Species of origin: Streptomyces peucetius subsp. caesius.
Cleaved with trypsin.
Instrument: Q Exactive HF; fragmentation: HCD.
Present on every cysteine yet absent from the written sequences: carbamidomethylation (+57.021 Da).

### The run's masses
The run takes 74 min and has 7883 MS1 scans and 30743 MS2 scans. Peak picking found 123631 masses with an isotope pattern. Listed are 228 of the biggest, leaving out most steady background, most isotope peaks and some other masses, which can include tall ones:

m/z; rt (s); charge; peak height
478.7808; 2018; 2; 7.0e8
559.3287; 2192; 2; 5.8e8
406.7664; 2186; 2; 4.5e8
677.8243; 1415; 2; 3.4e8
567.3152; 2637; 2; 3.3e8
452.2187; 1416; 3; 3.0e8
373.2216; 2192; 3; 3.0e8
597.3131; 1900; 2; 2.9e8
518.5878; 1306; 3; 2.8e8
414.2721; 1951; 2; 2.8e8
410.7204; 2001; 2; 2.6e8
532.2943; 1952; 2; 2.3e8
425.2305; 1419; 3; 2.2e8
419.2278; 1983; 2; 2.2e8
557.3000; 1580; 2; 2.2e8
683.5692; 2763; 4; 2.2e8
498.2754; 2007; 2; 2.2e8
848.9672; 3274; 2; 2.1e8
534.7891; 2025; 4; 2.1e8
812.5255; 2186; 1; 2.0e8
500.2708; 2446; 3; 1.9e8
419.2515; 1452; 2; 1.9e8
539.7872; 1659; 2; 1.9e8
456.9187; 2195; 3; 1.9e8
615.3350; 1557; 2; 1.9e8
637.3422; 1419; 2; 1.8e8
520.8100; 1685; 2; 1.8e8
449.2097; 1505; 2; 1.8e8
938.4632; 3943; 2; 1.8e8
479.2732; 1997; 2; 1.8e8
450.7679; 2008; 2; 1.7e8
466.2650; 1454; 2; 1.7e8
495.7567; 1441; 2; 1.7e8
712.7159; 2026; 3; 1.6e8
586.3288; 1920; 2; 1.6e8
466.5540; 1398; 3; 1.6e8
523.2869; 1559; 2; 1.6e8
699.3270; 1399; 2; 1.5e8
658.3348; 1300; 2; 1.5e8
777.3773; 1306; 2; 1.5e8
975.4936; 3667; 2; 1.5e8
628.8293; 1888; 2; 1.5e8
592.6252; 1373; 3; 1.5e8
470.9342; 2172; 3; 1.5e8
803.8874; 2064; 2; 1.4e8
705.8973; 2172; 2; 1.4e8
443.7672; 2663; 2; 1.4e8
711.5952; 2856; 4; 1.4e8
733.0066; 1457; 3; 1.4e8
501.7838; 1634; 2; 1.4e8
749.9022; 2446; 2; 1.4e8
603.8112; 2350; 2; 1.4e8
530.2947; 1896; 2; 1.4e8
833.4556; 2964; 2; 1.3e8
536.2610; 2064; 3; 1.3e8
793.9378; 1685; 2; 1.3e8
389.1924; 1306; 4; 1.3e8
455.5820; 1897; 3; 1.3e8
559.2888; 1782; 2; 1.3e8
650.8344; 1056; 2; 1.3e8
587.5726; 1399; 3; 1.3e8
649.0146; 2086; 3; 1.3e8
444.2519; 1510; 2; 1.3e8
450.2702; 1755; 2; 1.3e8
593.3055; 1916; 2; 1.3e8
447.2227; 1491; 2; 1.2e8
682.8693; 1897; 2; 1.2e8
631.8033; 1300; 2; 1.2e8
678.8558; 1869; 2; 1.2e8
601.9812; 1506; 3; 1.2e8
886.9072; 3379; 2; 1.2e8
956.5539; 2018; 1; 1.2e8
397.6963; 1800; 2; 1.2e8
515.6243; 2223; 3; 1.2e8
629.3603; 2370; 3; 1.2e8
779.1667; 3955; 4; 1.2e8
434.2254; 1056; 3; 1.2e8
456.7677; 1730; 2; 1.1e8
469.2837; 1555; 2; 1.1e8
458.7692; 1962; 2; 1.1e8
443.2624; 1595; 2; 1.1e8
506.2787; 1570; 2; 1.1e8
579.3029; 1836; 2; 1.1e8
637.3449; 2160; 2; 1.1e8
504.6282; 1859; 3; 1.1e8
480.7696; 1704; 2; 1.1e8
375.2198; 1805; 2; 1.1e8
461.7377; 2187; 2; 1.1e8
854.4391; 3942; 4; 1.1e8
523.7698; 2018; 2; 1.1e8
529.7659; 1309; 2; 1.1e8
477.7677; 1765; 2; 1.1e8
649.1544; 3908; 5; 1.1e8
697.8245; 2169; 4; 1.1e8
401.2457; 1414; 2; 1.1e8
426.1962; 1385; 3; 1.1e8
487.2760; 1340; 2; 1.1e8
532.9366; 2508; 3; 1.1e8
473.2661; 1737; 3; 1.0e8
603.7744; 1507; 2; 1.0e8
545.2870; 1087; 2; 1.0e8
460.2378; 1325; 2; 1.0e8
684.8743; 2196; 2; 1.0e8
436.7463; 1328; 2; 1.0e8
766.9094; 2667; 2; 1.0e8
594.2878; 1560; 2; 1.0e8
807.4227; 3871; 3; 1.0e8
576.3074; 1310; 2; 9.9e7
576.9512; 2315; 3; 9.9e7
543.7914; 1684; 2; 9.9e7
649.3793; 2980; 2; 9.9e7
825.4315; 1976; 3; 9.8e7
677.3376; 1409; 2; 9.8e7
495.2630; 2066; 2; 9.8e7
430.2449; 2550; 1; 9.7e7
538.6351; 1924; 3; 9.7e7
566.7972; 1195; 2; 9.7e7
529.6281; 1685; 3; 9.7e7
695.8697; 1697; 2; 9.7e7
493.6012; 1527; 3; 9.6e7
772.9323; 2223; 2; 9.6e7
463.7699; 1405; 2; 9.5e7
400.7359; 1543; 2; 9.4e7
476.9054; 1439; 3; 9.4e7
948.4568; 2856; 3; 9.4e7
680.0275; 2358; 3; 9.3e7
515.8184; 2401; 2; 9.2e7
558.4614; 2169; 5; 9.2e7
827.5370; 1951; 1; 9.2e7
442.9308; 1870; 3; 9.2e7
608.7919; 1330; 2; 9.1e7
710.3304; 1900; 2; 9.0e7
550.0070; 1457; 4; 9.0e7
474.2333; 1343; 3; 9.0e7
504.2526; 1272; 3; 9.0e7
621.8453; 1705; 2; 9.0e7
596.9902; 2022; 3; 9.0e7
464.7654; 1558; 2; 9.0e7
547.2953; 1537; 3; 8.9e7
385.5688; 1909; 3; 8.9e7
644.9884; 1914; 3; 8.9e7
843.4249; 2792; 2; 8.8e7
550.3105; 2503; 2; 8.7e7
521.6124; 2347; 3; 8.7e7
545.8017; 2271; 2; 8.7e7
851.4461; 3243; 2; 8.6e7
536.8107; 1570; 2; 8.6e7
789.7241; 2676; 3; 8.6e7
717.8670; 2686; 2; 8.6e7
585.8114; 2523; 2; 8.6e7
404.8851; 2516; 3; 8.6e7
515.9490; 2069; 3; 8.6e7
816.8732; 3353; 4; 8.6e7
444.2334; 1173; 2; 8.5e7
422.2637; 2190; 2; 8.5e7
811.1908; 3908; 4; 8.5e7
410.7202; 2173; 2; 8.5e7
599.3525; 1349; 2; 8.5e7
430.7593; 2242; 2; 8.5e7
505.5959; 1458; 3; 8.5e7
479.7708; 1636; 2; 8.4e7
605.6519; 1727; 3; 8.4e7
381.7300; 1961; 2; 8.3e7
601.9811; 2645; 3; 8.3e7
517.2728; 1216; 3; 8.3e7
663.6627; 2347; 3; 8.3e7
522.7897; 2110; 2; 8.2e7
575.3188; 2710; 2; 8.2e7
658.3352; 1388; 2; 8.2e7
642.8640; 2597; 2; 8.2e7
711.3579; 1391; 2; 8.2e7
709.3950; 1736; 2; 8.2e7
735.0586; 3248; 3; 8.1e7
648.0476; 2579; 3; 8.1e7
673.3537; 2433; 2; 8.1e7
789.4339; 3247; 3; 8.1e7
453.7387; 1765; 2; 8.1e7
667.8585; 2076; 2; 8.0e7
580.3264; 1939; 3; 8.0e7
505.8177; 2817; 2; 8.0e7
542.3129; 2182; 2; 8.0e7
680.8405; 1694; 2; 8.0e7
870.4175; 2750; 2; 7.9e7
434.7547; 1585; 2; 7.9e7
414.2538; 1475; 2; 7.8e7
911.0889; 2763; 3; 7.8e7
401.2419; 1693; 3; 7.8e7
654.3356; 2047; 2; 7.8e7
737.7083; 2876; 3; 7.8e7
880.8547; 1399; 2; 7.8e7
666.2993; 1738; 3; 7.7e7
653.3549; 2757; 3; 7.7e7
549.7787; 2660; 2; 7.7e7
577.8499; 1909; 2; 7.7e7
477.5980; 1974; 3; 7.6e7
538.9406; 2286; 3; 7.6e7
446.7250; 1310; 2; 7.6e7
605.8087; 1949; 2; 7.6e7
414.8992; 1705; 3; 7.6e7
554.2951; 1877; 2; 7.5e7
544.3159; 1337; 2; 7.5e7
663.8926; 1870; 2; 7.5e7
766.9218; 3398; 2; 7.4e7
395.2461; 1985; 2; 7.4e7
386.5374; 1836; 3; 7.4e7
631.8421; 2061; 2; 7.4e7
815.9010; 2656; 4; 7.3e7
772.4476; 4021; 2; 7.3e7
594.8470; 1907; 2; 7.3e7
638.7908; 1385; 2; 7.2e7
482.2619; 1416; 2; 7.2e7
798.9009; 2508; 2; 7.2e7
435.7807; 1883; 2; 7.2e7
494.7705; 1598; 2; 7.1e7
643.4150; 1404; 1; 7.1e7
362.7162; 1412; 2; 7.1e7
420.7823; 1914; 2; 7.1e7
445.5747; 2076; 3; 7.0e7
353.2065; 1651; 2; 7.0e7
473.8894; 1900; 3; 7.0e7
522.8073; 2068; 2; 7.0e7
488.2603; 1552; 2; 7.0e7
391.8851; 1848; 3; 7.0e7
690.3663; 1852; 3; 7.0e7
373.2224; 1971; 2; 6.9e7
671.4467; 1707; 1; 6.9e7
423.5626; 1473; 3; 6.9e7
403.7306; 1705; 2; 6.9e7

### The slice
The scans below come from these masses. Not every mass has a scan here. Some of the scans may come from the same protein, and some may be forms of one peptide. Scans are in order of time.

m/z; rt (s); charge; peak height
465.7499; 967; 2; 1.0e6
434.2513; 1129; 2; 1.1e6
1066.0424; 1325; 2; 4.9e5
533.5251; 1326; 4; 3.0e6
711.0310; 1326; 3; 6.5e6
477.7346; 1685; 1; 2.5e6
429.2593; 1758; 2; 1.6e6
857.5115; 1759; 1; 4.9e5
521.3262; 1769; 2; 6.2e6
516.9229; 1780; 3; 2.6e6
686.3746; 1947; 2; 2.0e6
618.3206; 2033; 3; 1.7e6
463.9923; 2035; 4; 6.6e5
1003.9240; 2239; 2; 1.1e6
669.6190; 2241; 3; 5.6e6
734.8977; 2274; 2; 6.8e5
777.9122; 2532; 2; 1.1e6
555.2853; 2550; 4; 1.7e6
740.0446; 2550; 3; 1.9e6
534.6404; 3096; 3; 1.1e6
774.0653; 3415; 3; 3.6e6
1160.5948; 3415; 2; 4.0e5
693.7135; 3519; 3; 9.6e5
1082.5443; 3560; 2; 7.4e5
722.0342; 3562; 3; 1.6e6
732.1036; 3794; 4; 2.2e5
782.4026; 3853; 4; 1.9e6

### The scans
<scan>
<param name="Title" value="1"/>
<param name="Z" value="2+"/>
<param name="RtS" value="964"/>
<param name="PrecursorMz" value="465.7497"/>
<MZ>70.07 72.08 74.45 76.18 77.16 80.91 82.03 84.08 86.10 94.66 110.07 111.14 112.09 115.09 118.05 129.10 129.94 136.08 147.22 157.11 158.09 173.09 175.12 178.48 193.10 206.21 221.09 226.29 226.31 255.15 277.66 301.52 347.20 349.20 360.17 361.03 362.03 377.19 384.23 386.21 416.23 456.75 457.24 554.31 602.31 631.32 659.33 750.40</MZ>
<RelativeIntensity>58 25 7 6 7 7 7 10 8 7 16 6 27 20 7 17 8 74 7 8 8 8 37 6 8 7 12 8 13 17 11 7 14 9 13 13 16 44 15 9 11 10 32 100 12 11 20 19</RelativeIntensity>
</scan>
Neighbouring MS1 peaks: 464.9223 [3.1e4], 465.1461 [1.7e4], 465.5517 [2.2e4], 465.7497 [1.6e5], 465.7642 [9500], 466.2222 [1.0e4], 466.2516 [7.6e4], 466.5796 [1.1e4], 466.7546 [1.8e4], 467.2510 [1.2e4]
Ranking:
- YGRPAGGPR, probability 99%
Matched peaks:
- 70.07: immonium P
- 112.09: immonium R-NH3
- 136.08: immonium Y
- 157.11: y1-H2O
- 158.09: y1-NH3
- 175.12: y1
- 193.10: a2
- 221.09: b2
- 255.15: y2-NH3
- 277.66: y6++
- 347.20: y7-NH3++
- 349.20: a3
- 360.17: b3-NH3
- 377.19: b3
- 386.21: y4
- 456.75: p-H2O++
- 457.24: p-NH3++
- 554.31: y6
- 602.31: b6
- 659.33: b7
- 750.40: y8-NH3

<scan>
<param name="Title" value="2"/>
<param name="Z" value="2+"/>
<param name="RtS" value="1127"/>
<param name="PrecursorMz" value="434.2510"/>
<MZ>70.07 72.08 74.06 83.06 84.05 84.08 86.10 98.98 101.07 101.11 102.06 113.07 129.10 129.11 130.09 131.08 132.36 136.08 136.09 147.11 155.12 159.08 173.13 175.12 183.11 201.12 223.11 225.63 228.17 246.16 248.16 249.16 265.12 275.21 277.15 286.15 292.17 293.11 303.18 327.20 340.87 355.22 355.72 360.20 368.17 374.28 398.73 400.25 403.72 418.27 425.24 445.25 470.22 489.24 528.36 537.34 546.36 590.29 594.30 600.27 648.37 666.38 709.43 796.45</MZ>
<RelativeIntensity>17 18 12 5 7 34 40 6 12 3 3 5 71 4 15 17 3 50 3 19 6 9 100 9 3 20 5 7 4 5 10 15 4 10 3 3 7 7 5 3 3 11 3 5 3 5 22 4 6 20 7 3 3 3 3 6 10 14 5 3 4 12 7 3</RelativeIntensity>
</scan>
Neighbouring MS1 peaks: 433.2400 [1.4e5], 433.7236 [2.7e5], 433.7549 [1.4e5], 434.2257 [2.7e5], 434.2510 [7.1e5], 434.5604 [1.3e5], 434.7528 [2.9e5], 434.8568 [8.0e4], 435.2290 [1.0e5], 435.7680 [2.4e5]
Ranking:
- ASYKGLTK, probability 99%
Matched peaks:
- 74.06: immonium T
- 84.08: immonium K-NH3
- 86.10: immonium L/I
- 101.11: immonium K
- 129.10: y1-H2O
- 130.09: y1-NH3
- 131.08: a2
- 136.08: immonium Y
- 147.11: y1
- 159.08: b2
- 201.12: y4-NH3++
- 248.16: y2
- 355.22: y6++
- 398.73: y7++
- 400.25: y4-H2O
- 418.27: y4
- 425.24: p-H2O++
- 489.24: b5-H2O
- 546.36: y5
- 709.43: y6
- 796.45: y7

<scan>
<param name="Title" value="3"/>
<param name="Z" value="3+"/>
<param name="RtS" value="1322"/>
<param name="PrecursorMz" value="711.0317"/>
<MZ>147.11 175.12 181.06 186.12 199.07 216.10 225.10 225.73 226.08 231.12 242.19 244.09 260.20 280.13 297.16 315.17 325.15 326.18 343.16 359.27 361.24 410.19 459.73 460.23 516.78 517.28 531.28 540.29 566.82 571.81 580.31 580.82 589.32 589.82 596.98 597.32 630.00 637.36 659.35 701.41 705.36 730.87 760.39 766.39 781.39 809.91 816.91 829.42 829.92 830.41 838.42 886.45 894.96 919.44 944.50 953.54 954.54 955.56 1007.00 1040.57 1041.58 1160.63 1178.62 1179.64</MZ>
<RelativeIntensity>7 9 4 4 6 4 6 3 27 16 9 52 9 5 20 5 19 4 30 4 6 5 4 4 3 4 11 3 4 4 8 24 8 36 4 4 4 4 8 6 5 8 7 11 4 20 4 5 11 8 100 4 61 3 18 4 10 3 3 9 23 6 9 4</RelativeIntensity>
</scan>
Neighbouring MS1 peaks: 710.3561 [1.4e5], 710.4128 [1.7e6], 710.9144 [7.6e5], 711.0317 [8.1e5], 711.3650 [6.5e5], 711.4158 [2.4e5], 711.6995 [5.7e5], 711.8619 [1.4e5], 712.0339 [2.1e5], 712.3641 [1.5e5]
Ranking:
- ENVIGSASAKREEQTSTPAR, probability 99%
Matched peaks:
- 175.12: y1
- 216.10: a2
- 226.08: b2-H2O
- 244.09: b2
- 315.17: a3
- 325.15: b3-H2O
- 326.18: y3-NH3
- 343.16: b3
- 596.98: y17+++
- 597.32: y17+++ M+1
- 630.00: y18+++
- 705.36: p-NH3+++
- 730.87: y13++
- 760.39: y7
- 766.39: y14++
- 809.91: y15++
- 829.92: y16-NH3++
- 838.42: y16++
- 886.45: y17-NH3++
- 894.96: y17++
- 944.50: y18++

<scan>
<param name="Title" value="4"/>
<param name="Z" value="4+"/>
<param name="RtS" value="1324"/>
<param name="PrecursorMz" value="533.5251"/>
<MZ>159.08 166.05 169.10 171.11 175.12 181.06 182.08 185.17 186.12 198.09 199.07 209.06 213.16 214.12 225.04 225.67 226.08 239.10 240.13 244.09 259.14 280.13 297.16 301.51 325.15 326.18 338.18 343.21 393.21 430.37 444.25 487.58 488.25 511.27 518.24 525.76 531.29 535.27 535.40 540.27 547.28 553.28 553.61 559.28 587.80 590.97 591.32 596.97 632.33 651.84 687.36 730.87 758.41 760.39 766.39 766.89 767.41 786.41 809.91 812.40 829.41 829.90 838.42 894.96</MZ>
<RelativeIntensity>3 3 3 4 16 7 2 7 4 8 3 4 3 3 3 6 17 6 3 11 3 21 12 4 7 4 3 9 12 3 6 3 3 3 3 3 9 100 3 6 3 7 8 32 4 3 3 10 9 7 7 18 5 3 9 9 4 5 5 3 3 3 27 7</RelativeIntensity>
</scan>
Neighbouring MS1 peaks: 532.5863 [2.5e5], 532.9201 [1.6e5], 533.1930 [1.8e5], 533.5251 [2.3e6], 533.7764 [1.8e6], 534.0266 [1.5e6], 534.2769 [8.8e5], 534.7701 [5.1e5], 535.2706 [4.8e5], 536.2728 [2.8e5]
Same neutral mass as scan 3, at another charge and at about the same time. Recurring here: scan 3's b2, y1, y7, y13++, y14++, y15++, y16++ and y17+++.
Ranking:
- ENVIGSASAKREEQTSTPAR, probability 99%
Matched peaks:
- 159.08: int. SA
- 169.10: int. PA
- 171.11: int. IG
- 175.12: y1
- 185.17: int. VI-CO
- 213.16: int. VI
- 214.12: y4-NH3++
- 226.08: b2-H2O
- 244.09: b2
- 325.15: b3-H2O
- 326.18: y3-NH3
- 343.21: y3
- 444.25: y4
- 487.58: y13+++
- 511.27: y14+++
- 531.29: y5
- 540.27: y15+++
- 559.28: y16+++
- 587.80: y10++
- 596.97: y17+++
- 632.33: y6
- 651.84: y11++
- 687.36: y12++
- 730.87: y13++
- 760.39: y7
- 766.39: y14++
- 766.89: y14++ M+1
- 809.91: y15++
- 829.41: b9
- 829.90: y16-NH3++
- 838.42: y16++

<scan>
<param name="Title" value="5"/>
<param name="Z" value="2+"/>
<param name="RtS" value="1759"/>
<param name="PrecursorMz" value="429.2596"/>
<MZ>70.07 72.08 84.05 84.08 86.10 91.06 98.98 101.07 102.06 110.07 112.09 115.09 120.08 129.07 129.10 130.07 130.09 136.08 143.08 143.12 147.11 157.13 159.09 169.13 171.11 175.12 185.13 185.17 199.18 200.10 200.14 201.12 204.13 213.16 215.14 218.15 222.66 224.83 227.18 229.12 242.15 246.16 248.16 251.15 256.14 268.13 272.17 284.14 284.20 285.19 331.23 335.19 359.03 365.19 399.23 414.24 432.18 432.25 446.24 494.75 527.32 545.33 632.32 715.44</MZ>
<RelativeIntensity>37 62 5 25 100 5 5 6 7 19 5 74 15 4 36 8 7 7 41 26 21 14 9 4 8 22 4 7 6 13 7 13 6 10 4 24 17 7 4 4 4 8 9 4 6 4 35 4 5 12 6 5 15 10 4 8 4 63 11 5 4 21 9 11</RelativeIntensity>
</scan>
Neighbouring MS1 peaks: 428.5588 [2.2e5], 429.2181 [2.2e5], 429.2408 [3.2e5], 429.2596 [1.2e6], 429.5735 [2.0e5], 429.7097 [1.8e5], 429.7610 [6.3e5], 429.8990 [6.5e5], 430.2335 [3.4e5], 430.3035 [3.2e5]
Ranking:
- AAGILPSTK, probability 99%
From: Imidazoleglycerol-phosphate dehydratase (hisB, A0ABY6I6X1)
Matched peaks:
- 70.07: immonium P
- 84.08: immonium K-NH3
- 86.10: immonium L/I
- 101.07: int. AG-CO
- 115.09: a2
- 129.07: int. AG
- 129.10: y1-H2O
- 130.09: y1-NH3
- 143.08: b2
- 143.12: int. GI-CO
- 147.11: y1
- 171.11: int. GI
- 199.18: int. IL-CO
- 200.10: b3
- 227.18: int. IL
- 242.15: int. AGI
- 248.16: y2
- 284.20: int. GIL
- 335.19: y3
- 414.24: y4-H2O
- 432.25: y4
- 527.32: y5-H2O
- 545.33: y5
- 715.44: y7

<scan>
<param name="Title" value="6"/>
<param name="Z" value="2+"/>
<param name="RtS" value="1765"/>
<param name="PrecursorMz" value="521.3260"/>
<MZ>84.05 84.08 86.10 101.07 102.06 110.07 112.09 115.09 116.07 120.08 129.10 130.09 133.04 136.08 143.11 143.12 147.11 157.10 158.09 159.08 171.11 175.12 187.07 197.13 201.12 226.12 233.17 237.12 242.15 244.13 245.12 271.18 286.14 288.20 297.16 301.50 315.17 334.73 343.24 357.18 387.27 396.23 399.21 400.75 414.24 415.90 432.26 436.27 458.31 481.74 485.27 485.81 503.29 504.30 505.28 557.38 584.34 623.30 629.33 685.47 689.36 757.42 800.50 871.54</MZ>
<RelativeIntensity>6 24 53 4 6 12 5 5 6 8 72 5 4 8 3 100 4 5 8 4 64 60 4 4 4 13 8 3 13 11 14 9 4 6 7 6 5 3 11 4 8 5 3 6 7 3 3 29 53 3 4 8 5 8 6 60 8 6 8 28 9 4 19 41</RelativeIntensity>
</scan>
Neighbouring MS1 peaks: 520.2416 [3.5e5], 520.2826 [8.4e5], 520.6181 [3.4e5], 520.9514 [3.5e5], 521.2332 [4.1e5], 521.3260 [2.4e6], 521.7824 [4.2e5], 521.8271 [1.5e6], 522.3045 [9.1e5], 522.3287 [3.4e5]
Ranking:
- AVADKVAVLR, probability 99%
From: ATP-binding cassette domain-containing protein (OGH68_29065, A0ABY6IG06)
Matched peaks:
- 84.08: immonium K-NH3
- 86.10: immonium L/I
- 112.09: immonium R-NH3
- 143.12: a2
- 158.09: y1-NH3
- 159.08: int. AD-CO
- 171.11: b2
- 175.12: y1
- 187.07: int. AD
- 242.15: b3
- 244.13: int. DK
- 271.18: y2-NH3
- 286.14: int. VAD
- 288.20: y2
- 315.17: int. ADK
- 334.73: y6-NH3++
- 343.24: y6++
- 357.18: b4
- 387.27: y3
- 400.75: y7++
- 414.24: int. VADK
- 436.27: y8++
- 458.31: y4
- 485.27: b5
- 485.81: y9++
- 557.38: y5
- 584.34: b6
- 685.47: y6
- 800.50: y7
- 871.54: y8

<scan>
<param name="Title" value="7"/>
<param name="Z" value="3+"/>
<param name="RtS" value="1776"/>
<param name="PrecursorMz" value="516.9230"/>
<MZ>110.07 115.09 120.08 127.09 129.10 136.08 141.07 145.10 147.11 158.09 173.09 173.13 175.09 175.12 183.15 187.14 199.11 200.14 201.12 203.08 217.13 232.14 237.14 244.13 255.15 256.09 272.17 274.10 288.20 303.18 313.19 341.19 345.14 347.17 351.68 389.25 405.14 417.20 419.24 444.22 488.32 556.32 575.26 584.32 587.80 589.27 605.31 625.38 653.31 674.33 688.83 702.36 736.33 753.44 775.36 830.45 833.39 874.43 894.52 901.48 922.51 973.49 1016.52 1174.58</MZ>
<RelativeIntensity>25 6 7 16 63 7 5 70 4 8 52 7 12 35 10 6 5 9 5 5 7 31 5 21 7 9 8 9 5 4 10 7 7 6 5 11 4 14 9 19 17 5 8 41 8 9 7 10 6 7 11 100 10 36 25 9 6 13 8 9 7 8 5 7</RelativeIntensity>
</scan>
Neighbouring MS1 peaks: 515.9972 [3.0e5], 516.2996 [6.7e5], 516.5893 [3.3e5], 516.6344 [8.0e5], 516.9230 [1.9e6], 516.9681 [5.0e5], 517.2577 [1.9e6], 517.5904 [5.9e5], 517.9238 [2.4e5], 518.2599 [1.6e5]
Ranking:
- TAAMGTDAKPGEFPR, probability 99%
Matched peaks:
- 120.08: immonium F
- 145.10: a2
- 158.09: y1-NH3
- 173.09: b2
- 175.09: int. AM-CO
- 175.12: y1
- 200.14: int. AK
- 203.08: int. AM
- 244.13: b3
- 255.15: y2-NH3
- 256.09: int. GTD-H2O
- 272.17: y2
- 274.10: int. GTD
- 345.14: int. GTDA
- 351.68: y6++
- 405.14: int. MGTD
- 419.24: y3
- 587.80: y11++
- 605.31: y5
- 653.31: y12++
- 688.83: y13++
- 702.36: y6
- 830.45: y7
- 901.48: y8
- 1016.52: y9
- 1174.58: y11

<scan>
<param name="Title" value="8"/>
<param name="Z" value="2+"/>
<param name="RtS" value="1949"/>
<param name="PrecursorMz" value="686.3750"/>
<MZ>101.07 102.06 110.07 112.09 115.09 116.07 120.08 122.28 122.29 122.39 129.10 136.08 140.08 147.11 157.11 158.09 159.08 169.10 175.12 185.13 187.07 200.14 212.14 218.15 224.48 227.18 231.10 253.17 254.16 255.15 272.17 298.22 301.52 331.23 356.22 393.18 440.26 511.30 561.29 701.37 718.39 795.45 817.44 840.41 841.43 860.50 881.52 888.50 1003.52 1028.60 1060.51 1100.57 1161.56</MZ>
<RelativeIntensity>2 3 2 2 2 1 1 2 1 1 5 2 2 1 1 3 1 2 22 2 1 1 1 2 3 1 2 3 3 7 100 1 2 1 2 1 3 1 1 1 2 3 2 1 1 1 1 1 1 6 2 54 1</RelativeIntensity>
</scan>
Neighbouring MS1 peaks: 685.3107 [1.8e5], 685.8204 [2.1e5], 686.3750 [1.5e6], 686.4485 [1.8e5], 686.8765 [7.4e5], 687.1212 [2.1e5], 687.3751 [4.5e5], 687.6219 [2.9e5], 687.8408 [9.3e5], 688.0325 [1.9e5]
Ranking:
- LRVYGEVAPDPR, probability 90%
Matched peaks:
- 102.06: immonium E
- 112.09: immonium R-NH3
- 136.08: immonium Y
- 157.11: y1-H2O
- 158.09: y1-NH3
- 159.08: int. GE-CO
- 169.10: int. AP
- 175.12: y1
- 187.07: int. GE
- 253.17: b2-NH3
- 254.16: y2-H2O
- 255.15: y2-NH3
- 272.17: y2
- 701.37: b6-NH3
- 718.39: b6
- 1100.57: b10

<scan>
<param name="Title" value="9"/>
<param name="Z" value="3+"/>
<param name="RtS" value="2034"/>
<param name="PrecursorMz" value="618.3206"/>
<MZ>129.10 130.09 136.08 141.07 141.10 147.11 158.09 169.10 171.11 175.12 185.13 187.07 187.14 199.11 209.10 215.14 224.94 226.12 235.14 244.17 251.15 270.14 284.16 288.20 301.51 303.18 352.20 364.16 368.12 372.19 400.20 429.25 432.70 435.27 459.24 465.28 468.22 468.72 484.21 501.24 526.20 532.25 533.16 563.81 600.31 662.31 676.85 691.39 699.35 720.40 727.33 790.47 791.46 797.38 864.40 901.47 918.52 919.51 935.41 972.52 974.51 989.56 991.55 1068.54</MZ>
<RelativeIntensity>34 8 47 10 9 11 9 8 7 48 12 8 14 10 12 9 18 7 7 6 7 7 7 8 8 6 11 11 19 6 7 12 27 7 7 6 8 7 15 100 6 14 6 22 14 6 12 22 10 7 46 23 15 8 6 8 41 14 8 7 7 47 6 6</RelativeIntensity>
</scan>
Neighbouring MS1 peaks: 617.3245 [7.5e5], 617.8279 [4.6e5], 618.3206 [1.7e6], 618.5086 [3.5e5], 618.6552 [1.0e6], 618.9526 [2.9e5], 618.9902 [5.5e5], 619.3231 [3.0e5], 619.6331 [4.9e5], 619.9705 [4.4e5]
Ranking:
- RTGADPEHAQVQQFLR, probability 99%
Matched peaks:
- 158.09: b3++
- 175.12: y1
- 187.07: int. AD
- 209.10: int. HA
- 288.20: y2
- 364.16: int. PEH
- 432.70: b8++
- 435.27: y3
- 468.22: b9++
- 484.21: b5-NH3
- 501.24: b5
- 532.25: b10++
- 563.81: y9++
- 676.85: y11++
- 691.39: y5
- 727.33: b7
- 864.40: b8
- 918.52: y7
- 972.52: y8-NH3
- 989.56: y8

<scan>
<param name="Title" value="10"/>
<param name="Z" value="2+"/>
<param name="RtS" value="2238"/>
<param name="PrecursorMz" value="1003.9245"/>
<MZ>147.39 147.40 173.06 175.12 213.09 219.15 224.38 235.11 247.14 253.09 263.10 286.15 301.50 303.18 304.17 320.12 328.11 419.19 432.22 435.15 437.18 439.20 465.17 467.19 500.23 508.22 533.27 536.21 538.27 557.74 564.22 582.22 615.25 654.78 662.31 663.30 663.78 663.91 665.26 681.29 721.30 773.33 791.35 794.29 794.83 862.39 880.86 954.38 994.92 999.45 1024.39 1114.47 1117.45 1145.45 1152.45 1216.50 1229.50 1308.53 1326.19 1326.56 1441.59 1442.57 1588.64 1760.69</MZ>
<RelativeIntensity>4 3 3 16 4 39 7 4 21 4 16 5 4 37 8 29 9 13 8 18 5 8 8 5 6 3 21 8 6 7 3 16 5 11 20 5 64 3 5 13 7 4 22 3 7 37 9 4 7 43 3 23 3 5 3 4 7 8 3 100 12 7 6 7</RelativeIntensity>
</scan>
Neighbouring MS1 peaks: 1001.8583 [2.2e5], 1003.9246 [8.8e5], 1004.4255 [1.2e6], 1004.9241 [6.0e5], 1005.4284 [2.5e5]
Ranking:
- VFGDFDPDDHAEETEQR, probability 99%
Matched peaks:
- 173.06: int. GD
- 175.12: y1
- 213.09: int. DP
- 219.15: a2
- 235.11: int. DF-CO
- 247.14: b2
- 253.09: int. DH
- 263.10: int. DF
- 303.18: y2
- 304.17: b3
- 320.12: int. FGD
- 328.11: int. DPD
- 419.19: b4
- 432.22: y3
- 435.15: int. GDFD
- 465.17: int. PDDH
- 467.19: int. FGDF
- 500.23: y8++
- 533.27: y4
- 536.21: int. PDDHA
- 557.74: y9++
- 615.25: y10++
- 654.78: y11-H2O++
- 662.31: y5
- 663.78: y11++
- 681.29: b6
- 721.30: y12++
- 791.35: y6
- 794.83: y13++
- 862.39: y7
- 954.38: y16++
- 994.92: p-H2O++
- 999.45: y8
- 1114.47: y9
- 1145.45: b10
- 1216.50: b11
- 1229.50: y10
- 1326.56: y11
- 1441.59: y12
- 1588.64: y13
- 1760.69: y15

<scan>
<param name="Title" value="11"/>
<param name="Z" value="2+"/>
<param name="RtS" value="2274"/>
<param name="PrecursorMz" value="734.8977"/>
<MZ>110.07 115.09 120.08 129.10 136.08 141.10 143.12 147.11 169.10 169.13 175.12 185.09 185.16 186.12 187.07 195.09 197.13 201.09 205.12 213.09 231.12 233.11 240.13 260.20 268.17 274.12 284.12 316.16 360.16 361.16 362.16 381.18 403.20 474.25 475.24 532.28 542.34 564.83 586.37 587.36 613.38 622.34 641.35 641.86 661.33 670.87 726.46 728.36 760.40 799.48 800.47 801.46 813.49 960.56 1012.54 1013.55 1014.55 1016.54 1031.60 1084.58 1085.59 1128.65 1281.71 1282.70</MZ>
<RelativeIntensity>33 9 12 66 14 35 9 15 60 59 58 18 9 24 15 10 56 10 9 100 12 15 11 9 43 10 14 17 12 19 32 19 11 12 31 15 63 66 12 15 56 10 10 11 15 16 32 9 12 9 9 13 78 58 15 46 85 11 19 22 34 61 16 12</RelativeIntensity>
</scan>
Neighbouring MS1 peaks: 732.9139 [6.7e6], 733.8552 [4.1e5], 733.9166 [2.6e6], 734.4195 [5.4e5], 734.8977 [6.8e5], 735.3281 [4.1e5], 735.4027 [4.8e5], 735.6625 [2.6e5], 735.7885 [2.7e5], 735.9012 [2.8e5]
Ranking:
- GAPDPAFSLAPAAKR, probability 99%
Matched peaks:
- 120.08: immonium F
- 175.12: y1
- 240.13: int. APA
- 284.12: int. APD
- 316.16: int. PAF
- 381.18: int. APDP
- 403.20: int. PAFS
- 542.34: y5
- 564.83: y11++
- 613.38: y6
- 622.34: y12++
- 670.87: y13++
- 726.46: y7
- 813.49: y8
- 960.56: y9
- 1031.60: y10
- 1128.65: y11

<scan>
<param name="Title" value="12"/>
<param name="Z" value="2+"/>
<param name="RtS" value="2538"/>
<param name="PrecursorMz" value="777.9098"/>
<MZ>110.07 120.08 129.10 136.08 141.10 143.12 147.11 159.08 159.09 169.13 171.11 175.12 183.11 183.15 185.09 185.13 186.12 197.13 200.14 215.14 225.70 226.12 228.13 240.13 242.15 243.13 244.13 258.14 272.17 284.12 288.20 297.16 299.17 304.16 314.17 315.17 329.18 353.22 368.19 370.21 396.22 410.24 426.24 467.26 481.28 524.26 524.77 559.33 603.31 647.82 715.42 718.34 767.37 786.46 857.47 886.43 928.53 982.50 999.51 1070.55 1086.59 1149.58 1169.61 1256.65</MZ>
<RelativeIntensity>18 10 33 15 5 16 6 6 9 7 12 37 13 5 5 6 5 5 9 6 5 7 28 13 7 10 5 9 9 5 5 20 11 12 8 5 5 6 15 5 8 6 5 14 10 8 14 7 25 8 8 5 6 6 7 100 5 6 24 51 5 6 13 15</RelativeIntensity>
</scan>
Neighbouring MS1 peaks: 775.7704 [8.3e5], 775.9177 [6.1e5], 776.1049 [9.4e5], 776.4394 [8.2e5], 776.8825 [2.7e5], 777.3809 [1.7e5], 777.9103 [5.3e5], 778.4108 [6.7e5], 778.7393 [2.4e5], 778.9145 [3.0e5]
Ranking:
- GAVASVALPADAVEER, probability 99%
Matched peaks:
- 143.12: int. AV-CO
- 159.08: int. AS
- 171.11: int. AV
- 175.12: y1
- 185.13: int. AL
- 200.14: a3
- 228.13: b3
- 240.13: int. VAS-H2O
- 242.15: int. AVA
- 258.14: int. VAS
- 284.12: int. PAD
- 299.17: b4
- 304.16: y2
- 329.18: int. AVAS
- 353.22: int. ALPA
- 368.19: b5-H2O
- 467.26: b6-H2O
- 603.31: y5
- 718.34: y6
- 886.43: y8
- 999.51: y9
- 1070.55: y10
- 1169.61: y11
- 1256.65: y12

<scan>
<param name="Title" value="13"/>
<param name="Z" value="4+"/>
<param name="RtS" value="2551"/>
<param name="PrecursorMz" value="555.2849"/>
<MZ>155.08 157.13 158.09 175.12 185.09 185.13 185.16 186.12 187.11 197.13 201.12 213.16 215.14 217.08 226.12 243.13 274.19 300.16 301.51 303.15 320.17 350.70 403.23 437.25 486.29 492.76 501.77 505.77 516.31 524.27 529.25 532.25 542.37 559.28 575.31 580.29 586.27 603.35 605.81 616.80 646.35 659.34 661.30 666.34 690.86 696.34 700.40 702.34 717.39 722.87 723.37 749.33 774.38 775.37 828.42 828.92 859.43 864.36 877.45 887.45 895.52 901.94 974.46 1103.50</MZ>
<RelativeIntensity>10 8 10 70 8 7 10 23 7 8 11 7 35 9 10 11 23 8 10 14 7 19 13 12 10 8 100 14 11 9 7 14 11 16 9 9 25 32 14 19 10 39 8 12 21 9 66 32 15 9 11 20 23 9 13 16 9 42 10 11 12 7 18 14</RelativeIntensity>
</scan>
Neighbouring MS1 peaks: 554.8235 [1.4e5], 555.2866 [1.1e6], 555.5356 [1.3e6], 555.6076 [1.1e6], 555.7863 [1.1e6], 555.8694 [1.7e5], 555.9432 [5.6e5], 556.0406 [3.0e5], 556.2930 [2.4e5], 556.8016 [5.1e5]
Ranking:
- LEYRPDLVDDERAAATLDR, probability 99%
Matched peaks:
- 158.09: y1-NH3
- 175.12: y1
- 185.16: int. LV-CO
- 213.16: int. LV
- 215.14: a2
- 243.13: b2
- 320.17: int. YR
- 403.23: y3
- 437.25: y8++
- 492.76: y9-H2O++
- 501.77: y9++
- 532.25: int. YRPD
- 559.28: y10++
- 575.31: y5
- 616.80: y11++
- 646.35: y6
- 659.34: y17+++
- 666.34: y12++
- 702.34: y18+++
- 717.39: y7
- 722.87: y13++
- 723.37: y13++ M+1
- 774.38: b6
- 828.92: y15++
- 887.45: b7

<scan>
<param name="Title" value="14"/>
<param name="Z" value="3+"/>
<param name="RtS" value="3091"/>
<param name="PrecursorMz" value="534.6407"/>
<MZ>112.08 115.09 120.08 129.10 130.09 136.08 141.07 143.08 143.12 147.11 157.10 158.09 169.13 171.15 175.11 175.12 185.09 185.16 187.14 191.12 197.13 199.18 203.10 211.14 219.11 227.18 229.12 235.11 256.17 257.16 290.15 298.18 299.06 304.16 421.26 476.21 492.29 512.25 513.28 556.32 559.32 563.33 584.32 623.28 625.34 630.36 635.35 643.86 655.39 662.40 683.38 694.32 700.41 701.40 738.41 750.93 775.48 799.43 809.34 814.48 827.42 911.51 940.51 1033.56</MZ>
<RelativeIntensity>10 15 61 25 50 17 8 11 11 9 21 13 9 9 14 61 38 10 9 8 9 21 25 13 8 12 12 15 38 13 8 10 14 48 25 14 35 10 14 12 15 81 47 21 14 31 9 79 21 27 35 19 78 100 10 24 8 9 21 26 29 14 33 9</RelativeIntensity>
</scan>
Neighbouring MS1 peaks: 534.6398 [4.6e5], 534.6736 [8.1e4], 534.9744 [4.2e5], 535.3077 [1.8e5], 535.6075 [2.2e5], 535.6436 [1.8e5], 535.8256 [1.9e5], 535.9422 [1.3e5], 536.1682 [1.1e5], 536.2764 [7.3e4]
Ranking:
- TTLPREELVAAFVR, probability 99%
Matched peaks:
- 120.08: immonium F
- 158.09: y1-NH3
- 175.11: a2
- 175.12: y1
- 185.09: b2-H2O
- 191.12: int. AF-CO
- 203.10: b2
- 211.14: int. LP
- 219.11: int. AF
- 257.16: y2-NH3
- 290.15: int. AAF
- 298.18: b3-H2O
- 421.26: y3
- 492.29: y4
- 512.25: int. PREE
- 563.33: y5
- 635.35: y11-NH3++
- 643.86: y11++
- 662.40: y6
- 700.41: y12++
- 750.93: y13++
- 775.48: y7
- 799.43: a7
- 827.42: b7
- 940.51: b8
- 1033.56: y9
Probably co-isolated: AALIAALEAAR, 2+, precursor 535.32. Ions: b2 143.08, b3 256.17, y5 559.32, y6 630.36, y7 701.40, y8 814.48

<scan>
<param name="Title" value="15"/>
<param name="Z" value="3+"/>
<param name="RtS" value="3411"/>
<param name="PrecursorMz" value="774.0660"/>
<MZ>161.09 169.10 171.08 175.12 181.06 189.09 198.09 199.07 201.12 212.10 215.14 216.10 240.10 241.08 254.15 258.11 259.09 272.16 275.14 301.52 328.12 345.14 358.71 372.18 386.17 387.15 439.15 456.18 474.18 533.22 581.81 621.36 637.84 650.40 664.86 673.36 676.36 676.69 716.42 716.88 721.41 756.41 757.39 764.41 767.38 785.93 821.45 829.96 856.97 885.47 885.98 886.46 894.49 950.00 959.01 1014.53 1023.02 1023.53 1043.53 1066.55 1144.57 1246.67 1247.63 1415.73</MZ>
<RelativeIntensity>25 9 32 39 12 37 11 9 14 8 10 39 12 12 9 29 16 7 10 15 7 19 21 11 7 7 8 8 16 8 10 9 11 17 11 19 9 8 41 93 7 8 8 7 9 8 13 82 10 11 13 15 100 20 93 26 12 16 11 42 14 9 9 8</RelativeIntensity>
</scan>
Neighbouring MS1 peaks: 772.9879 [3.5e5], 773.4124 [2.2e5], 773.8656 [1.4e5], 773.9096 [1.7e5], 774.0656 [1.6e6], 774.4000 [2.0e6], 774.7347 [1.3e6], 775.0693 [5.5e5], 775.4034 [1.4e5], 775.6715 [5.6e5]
Ranking:
- STSQEEIISAITGATDNAVTRR, probability 90%
From: ATP-binding cassette domain-containing protein (OGH68_29065, A0ABY6IG06)
Matched peaks:
- 161.09: a2
- 171.08: b2-H2O
- 175.12: y1
- 189.09: b2
- 198.09: int. SQ-H2O
- 201.12: int. IS
- 215.14: int. IT
- 216.10: int. SQ
- 241.08: int. EE-H2O
- 254.15: int. ISA-H2O
- 258.11: b3-H2O
- 259.09: int. EE
- 272.16: int. ISA
- 345.14: int. SQE
- 358.71: y6++
- 372.18: int. EEI
- 386.17: b4-H2O
- 387.15: b4-NH3
- 474.18: int. SQEE
- 533.22: b5
- 637.84: y12++
- 673.36: y13++
- 716.42: y6
- 716.88: y14++
- 821.45: y16-NH3++
- 829.96: y16++
- 885.98: y17-NH3++
- 894.49: y17++
- 950.00: y18-H2O++
- 959.01: y18++
- 1014.53: y19-NH3++
- 1043.53: y10-NH3
- 1066.55: y20++
- 1144.57: y11-NH3
- 1415.73: y14-NH3

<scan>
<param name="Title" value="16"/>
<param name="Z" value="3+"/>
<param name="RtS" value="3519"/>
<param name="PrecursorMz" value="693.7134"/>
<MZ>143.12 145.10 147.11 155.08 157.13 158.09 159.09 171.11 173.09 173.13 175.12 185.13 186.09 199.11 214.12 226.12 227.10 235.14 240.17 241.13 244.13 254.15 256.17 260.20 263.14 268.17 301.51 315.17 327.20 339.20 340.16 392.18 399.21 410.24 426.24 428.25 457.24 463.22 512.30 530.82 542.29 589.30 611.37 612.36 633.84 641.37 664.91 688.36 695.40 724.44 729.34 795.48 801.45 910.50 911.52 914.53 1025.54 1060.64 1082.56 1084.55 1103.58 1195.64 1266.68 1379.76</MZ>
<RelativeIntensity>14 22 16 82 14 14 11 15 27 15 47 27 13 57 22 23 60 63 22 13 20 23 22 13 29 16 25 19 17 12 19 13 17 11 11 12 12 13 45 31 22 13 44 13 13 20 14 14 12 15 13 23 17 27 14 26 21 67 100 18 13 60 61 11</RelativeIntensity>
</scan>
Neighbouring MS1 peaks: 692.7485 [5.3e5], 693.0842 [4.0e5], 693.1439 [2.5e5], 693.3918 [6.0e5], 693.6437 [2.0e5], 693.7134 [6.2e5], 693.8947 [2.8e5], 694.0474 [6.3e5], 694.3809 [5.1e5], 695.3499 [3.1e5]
Ranking: unassigned

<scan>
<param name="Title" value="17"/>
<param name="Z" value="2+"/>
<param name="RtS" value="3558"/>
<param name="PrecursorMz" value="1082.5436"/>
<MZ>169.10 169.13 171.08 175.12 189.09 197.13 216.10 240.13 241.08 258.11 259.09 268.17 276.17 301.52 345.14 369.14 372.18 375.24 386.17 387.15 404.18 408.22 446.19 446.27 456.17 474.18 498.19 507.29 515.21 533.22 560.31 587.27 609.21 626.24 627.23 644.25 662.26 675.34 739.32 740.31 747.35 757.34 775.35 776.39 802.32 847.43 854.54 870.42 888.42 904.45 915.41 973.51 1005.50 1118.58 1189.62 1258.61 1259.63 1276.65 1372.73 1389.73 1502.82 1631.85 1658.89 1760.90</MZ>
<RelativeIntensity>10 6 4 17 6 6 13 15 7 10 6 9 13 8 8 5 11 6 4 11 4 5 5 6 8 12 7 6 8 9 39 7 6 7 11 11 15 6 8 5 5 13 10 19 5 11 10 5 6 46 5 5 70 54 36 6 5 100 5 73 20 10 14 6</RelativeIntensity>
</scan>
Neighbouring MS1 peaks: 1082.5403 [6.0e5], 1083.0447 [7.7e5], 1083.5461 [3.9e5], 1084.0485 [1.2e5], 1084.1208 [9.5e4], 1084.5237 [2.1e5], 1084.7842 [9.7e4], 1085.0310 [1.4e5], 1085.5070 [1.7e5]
Relative to scan 15, this peptide measures about 156.10 Da lighter. Shared peaks include that scan's b2, b5 and y1. Shifted by that mass: scan 15's y6 to 560.31 (y5 here).
Ranking:
- STSQEEIISAITGATDNAVTR, probability 99%
From: ATP-binding cassette domain-containing protein (OGH68_29065, A0ABY6IG06)
Matched peaks:
- 171.08: b2-H2O
- 175.12: y1
- 189.09: b2
- 216.10: int. SQ
- 241.08: int. EE-H2O
- 258.11: b3-H2O
- 259.09: int. EE
- 276.17: y2
- 345.14: int. SQE
- 372.18: int. EEI
- 375.24: y3
- 386.17: b4-H2O
- 387.15: b4-NH3
- 404.18: b4
- 446.19: int. TSQE
- 474.18: int. SQEE
- 515.21: b5-H2O
- 533.22: b5
- 560.31: y5
- 644.25: b6-H2O
- 662.26: b6
- 675.34: y6
- 747.35: a7
- 757.34: b7-H2O
- 775.35: b7
- 776.39: y7
- 847.43: y8
- 870.42: b8-H2O
- 888.42: b8
- 904.45: y9
- 1005.50: y10
- 1118.58: y11
- 1189.62: y12
- 1276.65: y13
- 1389.73: y14
- 1502.82: y15
- 1631.85: y16
- 1760.90: y17

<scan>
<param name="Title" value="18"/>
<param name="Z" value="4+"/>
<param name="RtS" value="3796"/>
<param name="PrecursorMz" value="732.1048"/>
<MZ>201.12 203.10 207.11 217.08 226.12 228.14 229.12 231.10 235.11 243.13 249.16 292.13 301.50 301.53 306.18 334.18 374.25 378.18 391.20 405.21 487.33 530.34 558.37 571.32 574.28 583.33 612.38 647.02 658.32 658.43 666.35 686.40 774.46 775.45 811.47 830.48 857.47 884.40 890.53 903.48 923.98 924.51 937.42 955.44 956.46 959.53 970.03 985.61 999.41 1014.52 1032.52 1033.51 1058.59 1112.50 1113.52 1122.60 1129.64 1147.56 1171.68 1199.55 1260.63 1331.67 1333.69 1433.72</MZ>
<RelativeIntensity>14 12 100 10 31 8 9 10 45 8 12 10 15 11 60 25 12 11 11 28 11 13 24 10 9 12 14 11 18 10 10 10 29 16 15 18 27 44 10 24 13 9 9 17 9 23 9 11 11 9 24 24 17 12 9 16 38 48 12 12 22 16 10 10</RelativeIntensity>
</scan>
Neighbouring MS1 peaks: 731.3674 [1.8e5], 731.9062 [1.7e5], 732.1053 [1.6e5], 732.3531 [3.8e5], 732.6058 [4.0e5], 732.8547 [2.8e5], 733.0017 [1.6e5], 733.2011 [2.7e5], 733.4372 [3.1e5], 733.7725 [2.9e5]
Ranking:
- AYLEAEGHADAAFFTALDEESEALAKR, probability 90%
Matched peaks:
- 207.11: a2
- 235.11: b2
- 374.25: y3
- 487.33: y4
- 558.37: y5
- 574.28: y10++
- 666.35: y12++
- 774.46: y7
- 903.48: y8
- 1014.52: y9-H2O
- 1032.52: y9
- 1147.56: y10
- 1199.55: b12
- 1260.63: y11
- 1331.67: y12

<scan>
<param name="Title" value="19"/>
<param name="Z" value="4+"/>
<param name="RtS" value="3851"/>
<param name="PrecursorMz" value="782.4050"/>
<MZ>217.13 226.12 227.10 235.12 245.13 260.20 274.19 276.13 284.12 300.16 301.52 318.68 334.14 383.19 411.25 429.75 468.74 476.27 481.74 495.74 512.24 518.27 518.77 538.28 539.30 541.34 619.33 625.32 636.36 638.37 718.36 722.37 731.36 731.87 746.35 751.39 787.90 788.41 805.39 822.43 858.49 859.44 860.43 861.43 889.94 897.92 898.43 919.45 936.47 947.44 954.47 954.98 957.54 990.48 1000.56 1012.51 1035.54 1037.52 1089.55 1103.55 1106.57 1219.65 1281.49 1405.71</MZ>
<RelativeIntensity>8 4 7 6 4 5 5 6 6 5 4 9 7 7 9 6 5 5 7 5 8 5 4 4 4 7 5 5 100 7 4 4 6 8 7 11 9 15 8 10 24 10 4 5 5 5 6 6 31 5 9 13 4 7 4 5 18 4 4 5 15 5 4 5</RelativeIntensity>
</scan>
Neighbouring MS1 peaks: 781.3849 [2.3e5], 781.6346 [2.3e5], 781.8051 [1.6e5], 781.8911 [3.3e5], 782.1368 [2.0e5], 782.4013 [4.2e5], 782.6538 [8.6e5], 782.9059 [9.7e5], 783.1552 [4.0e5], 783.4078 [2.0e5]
Ranking:
- LPEGVEPHPFPVGFAFGELAVNADPQHVR, probability 99%
Matched peaks:
- 217.13: int. PF-CO
- 226.12: int. PQ
- 227.10: int. PE
- 235.12: int. PH
- 245.13: int. PF
- 274.19: y2
- 276.13: int. GFA
- 284.12: int. PEG
- 300.16: int. GEL
- 318.68: y5++
- 334.14: int. FGE
- 383.19: int. PEGV
- 411.25: y3
- 468.74: y8++
- 512.24: int. PEGVE
- 518.27: y9++
- 539.30: y4
- 619.33: y5-NH3
- 625.32: b6
- 636.36: y5
- 722.37: b7
- 751.39: y6
- 787.90: b15++
- 788.41: b15++ M+1
- 805.39: y7-NH3
- 822.43: y7
- 859.44: b8
- 861.43: b16++
- 889.94: b17++
- 919.45: y8-NH3
- 936.47: y8
- 954.47: b18++
- 954.98: y18-H2O++
- 1012.51: y19++
- 1035.54: y9
- 1037.52: b20-H2O++
- 1089.55: y10-NH3
- 1103.55: b10
- 1106.57: y10
- 1219.65: y11
- 1405.71: y13

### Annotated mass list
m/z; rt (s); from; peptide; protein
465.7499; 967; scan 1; YGRPAGGPR; -
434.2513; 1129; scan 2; ASYKGLTK; -
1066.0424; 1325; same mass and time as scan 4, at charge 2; ENVIGSASAKREEQTSTPAR; -
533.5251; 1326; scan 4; ENVIGSASAKREEQTSTPAR; -
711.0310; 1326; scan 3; ENVIGSASAKREEQTSTPAR; -
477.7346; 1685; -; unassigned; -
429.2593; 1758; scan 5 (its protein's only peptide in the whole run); AAGILPSTK; hisB (rests on one peptide)
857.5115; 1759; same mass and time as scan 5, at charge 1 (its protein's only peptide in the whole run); AAGILPSTK; hisB (rests on one peptide)
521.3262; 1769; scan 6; AVADKVAVLR; ATP-binding cassette domain-containing protein (A0ABY6IG06)
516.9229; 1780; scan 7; TAAMGTDAKPGEFPR; -
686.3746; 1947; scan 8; LRVYGEVAPDPR; -
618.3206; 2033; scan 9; RTGADPEHAQVQQFLR; -
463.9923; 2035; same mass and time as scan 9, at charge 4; RTGADPEHAQVQQFLR; -
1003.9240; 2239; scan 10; VFGDFDPDDHAEETEQR; -
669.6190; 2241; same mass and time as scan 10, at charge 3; VFGDFDPDDHAEETEQR; -
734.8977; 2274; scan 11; GAPDPAFSLAPAAKR; -
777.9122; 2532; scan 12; GAVASVALPADAVEER; -
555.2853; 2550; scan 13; LEYRPDLVDDERAAATLDR; -
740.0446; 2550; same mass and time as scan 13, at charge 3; LEYRPDLVDDERAAATLDR; -
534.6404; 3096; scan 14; TTLPREELVAAFVR; -
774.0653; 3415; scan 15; STSQEEIISAITGATDNAVTRR; ATP-binding cassette domain-containing protein (A0ABY6IG06)
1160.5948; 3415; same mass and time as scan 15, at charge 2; STSQEEIISAITGATDNAVTRR; ATP-binding cassette domain-containing protein (A0ABY6IG06)
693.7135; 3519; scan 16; unassigned; -
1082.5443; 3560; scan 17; STSQEEIISAITGATDNAVTR; ATP-binding cassette domain-containing protein (A0ABY6IG06)
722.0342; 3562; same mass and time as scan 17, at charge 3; STSQEEIISAITGATDNAVTR; ATP-binding cassette domain-containing protein (A0ABY6IG06)
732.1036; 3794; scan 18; AYLEAEGHADAAFFTALDEESEALAKR; -
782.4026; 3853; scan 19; LPEGVEPHPFPVGFAFGELAVNADPQHVR; -

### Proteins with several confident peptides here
- Scans 6, 15 and 17: 3 peptides of ATP-binding cassette domain-containing protein (OGH68_29065, A0ABY6IG06). These scans cover residues 211-220 and 232-253 of its 262 residues.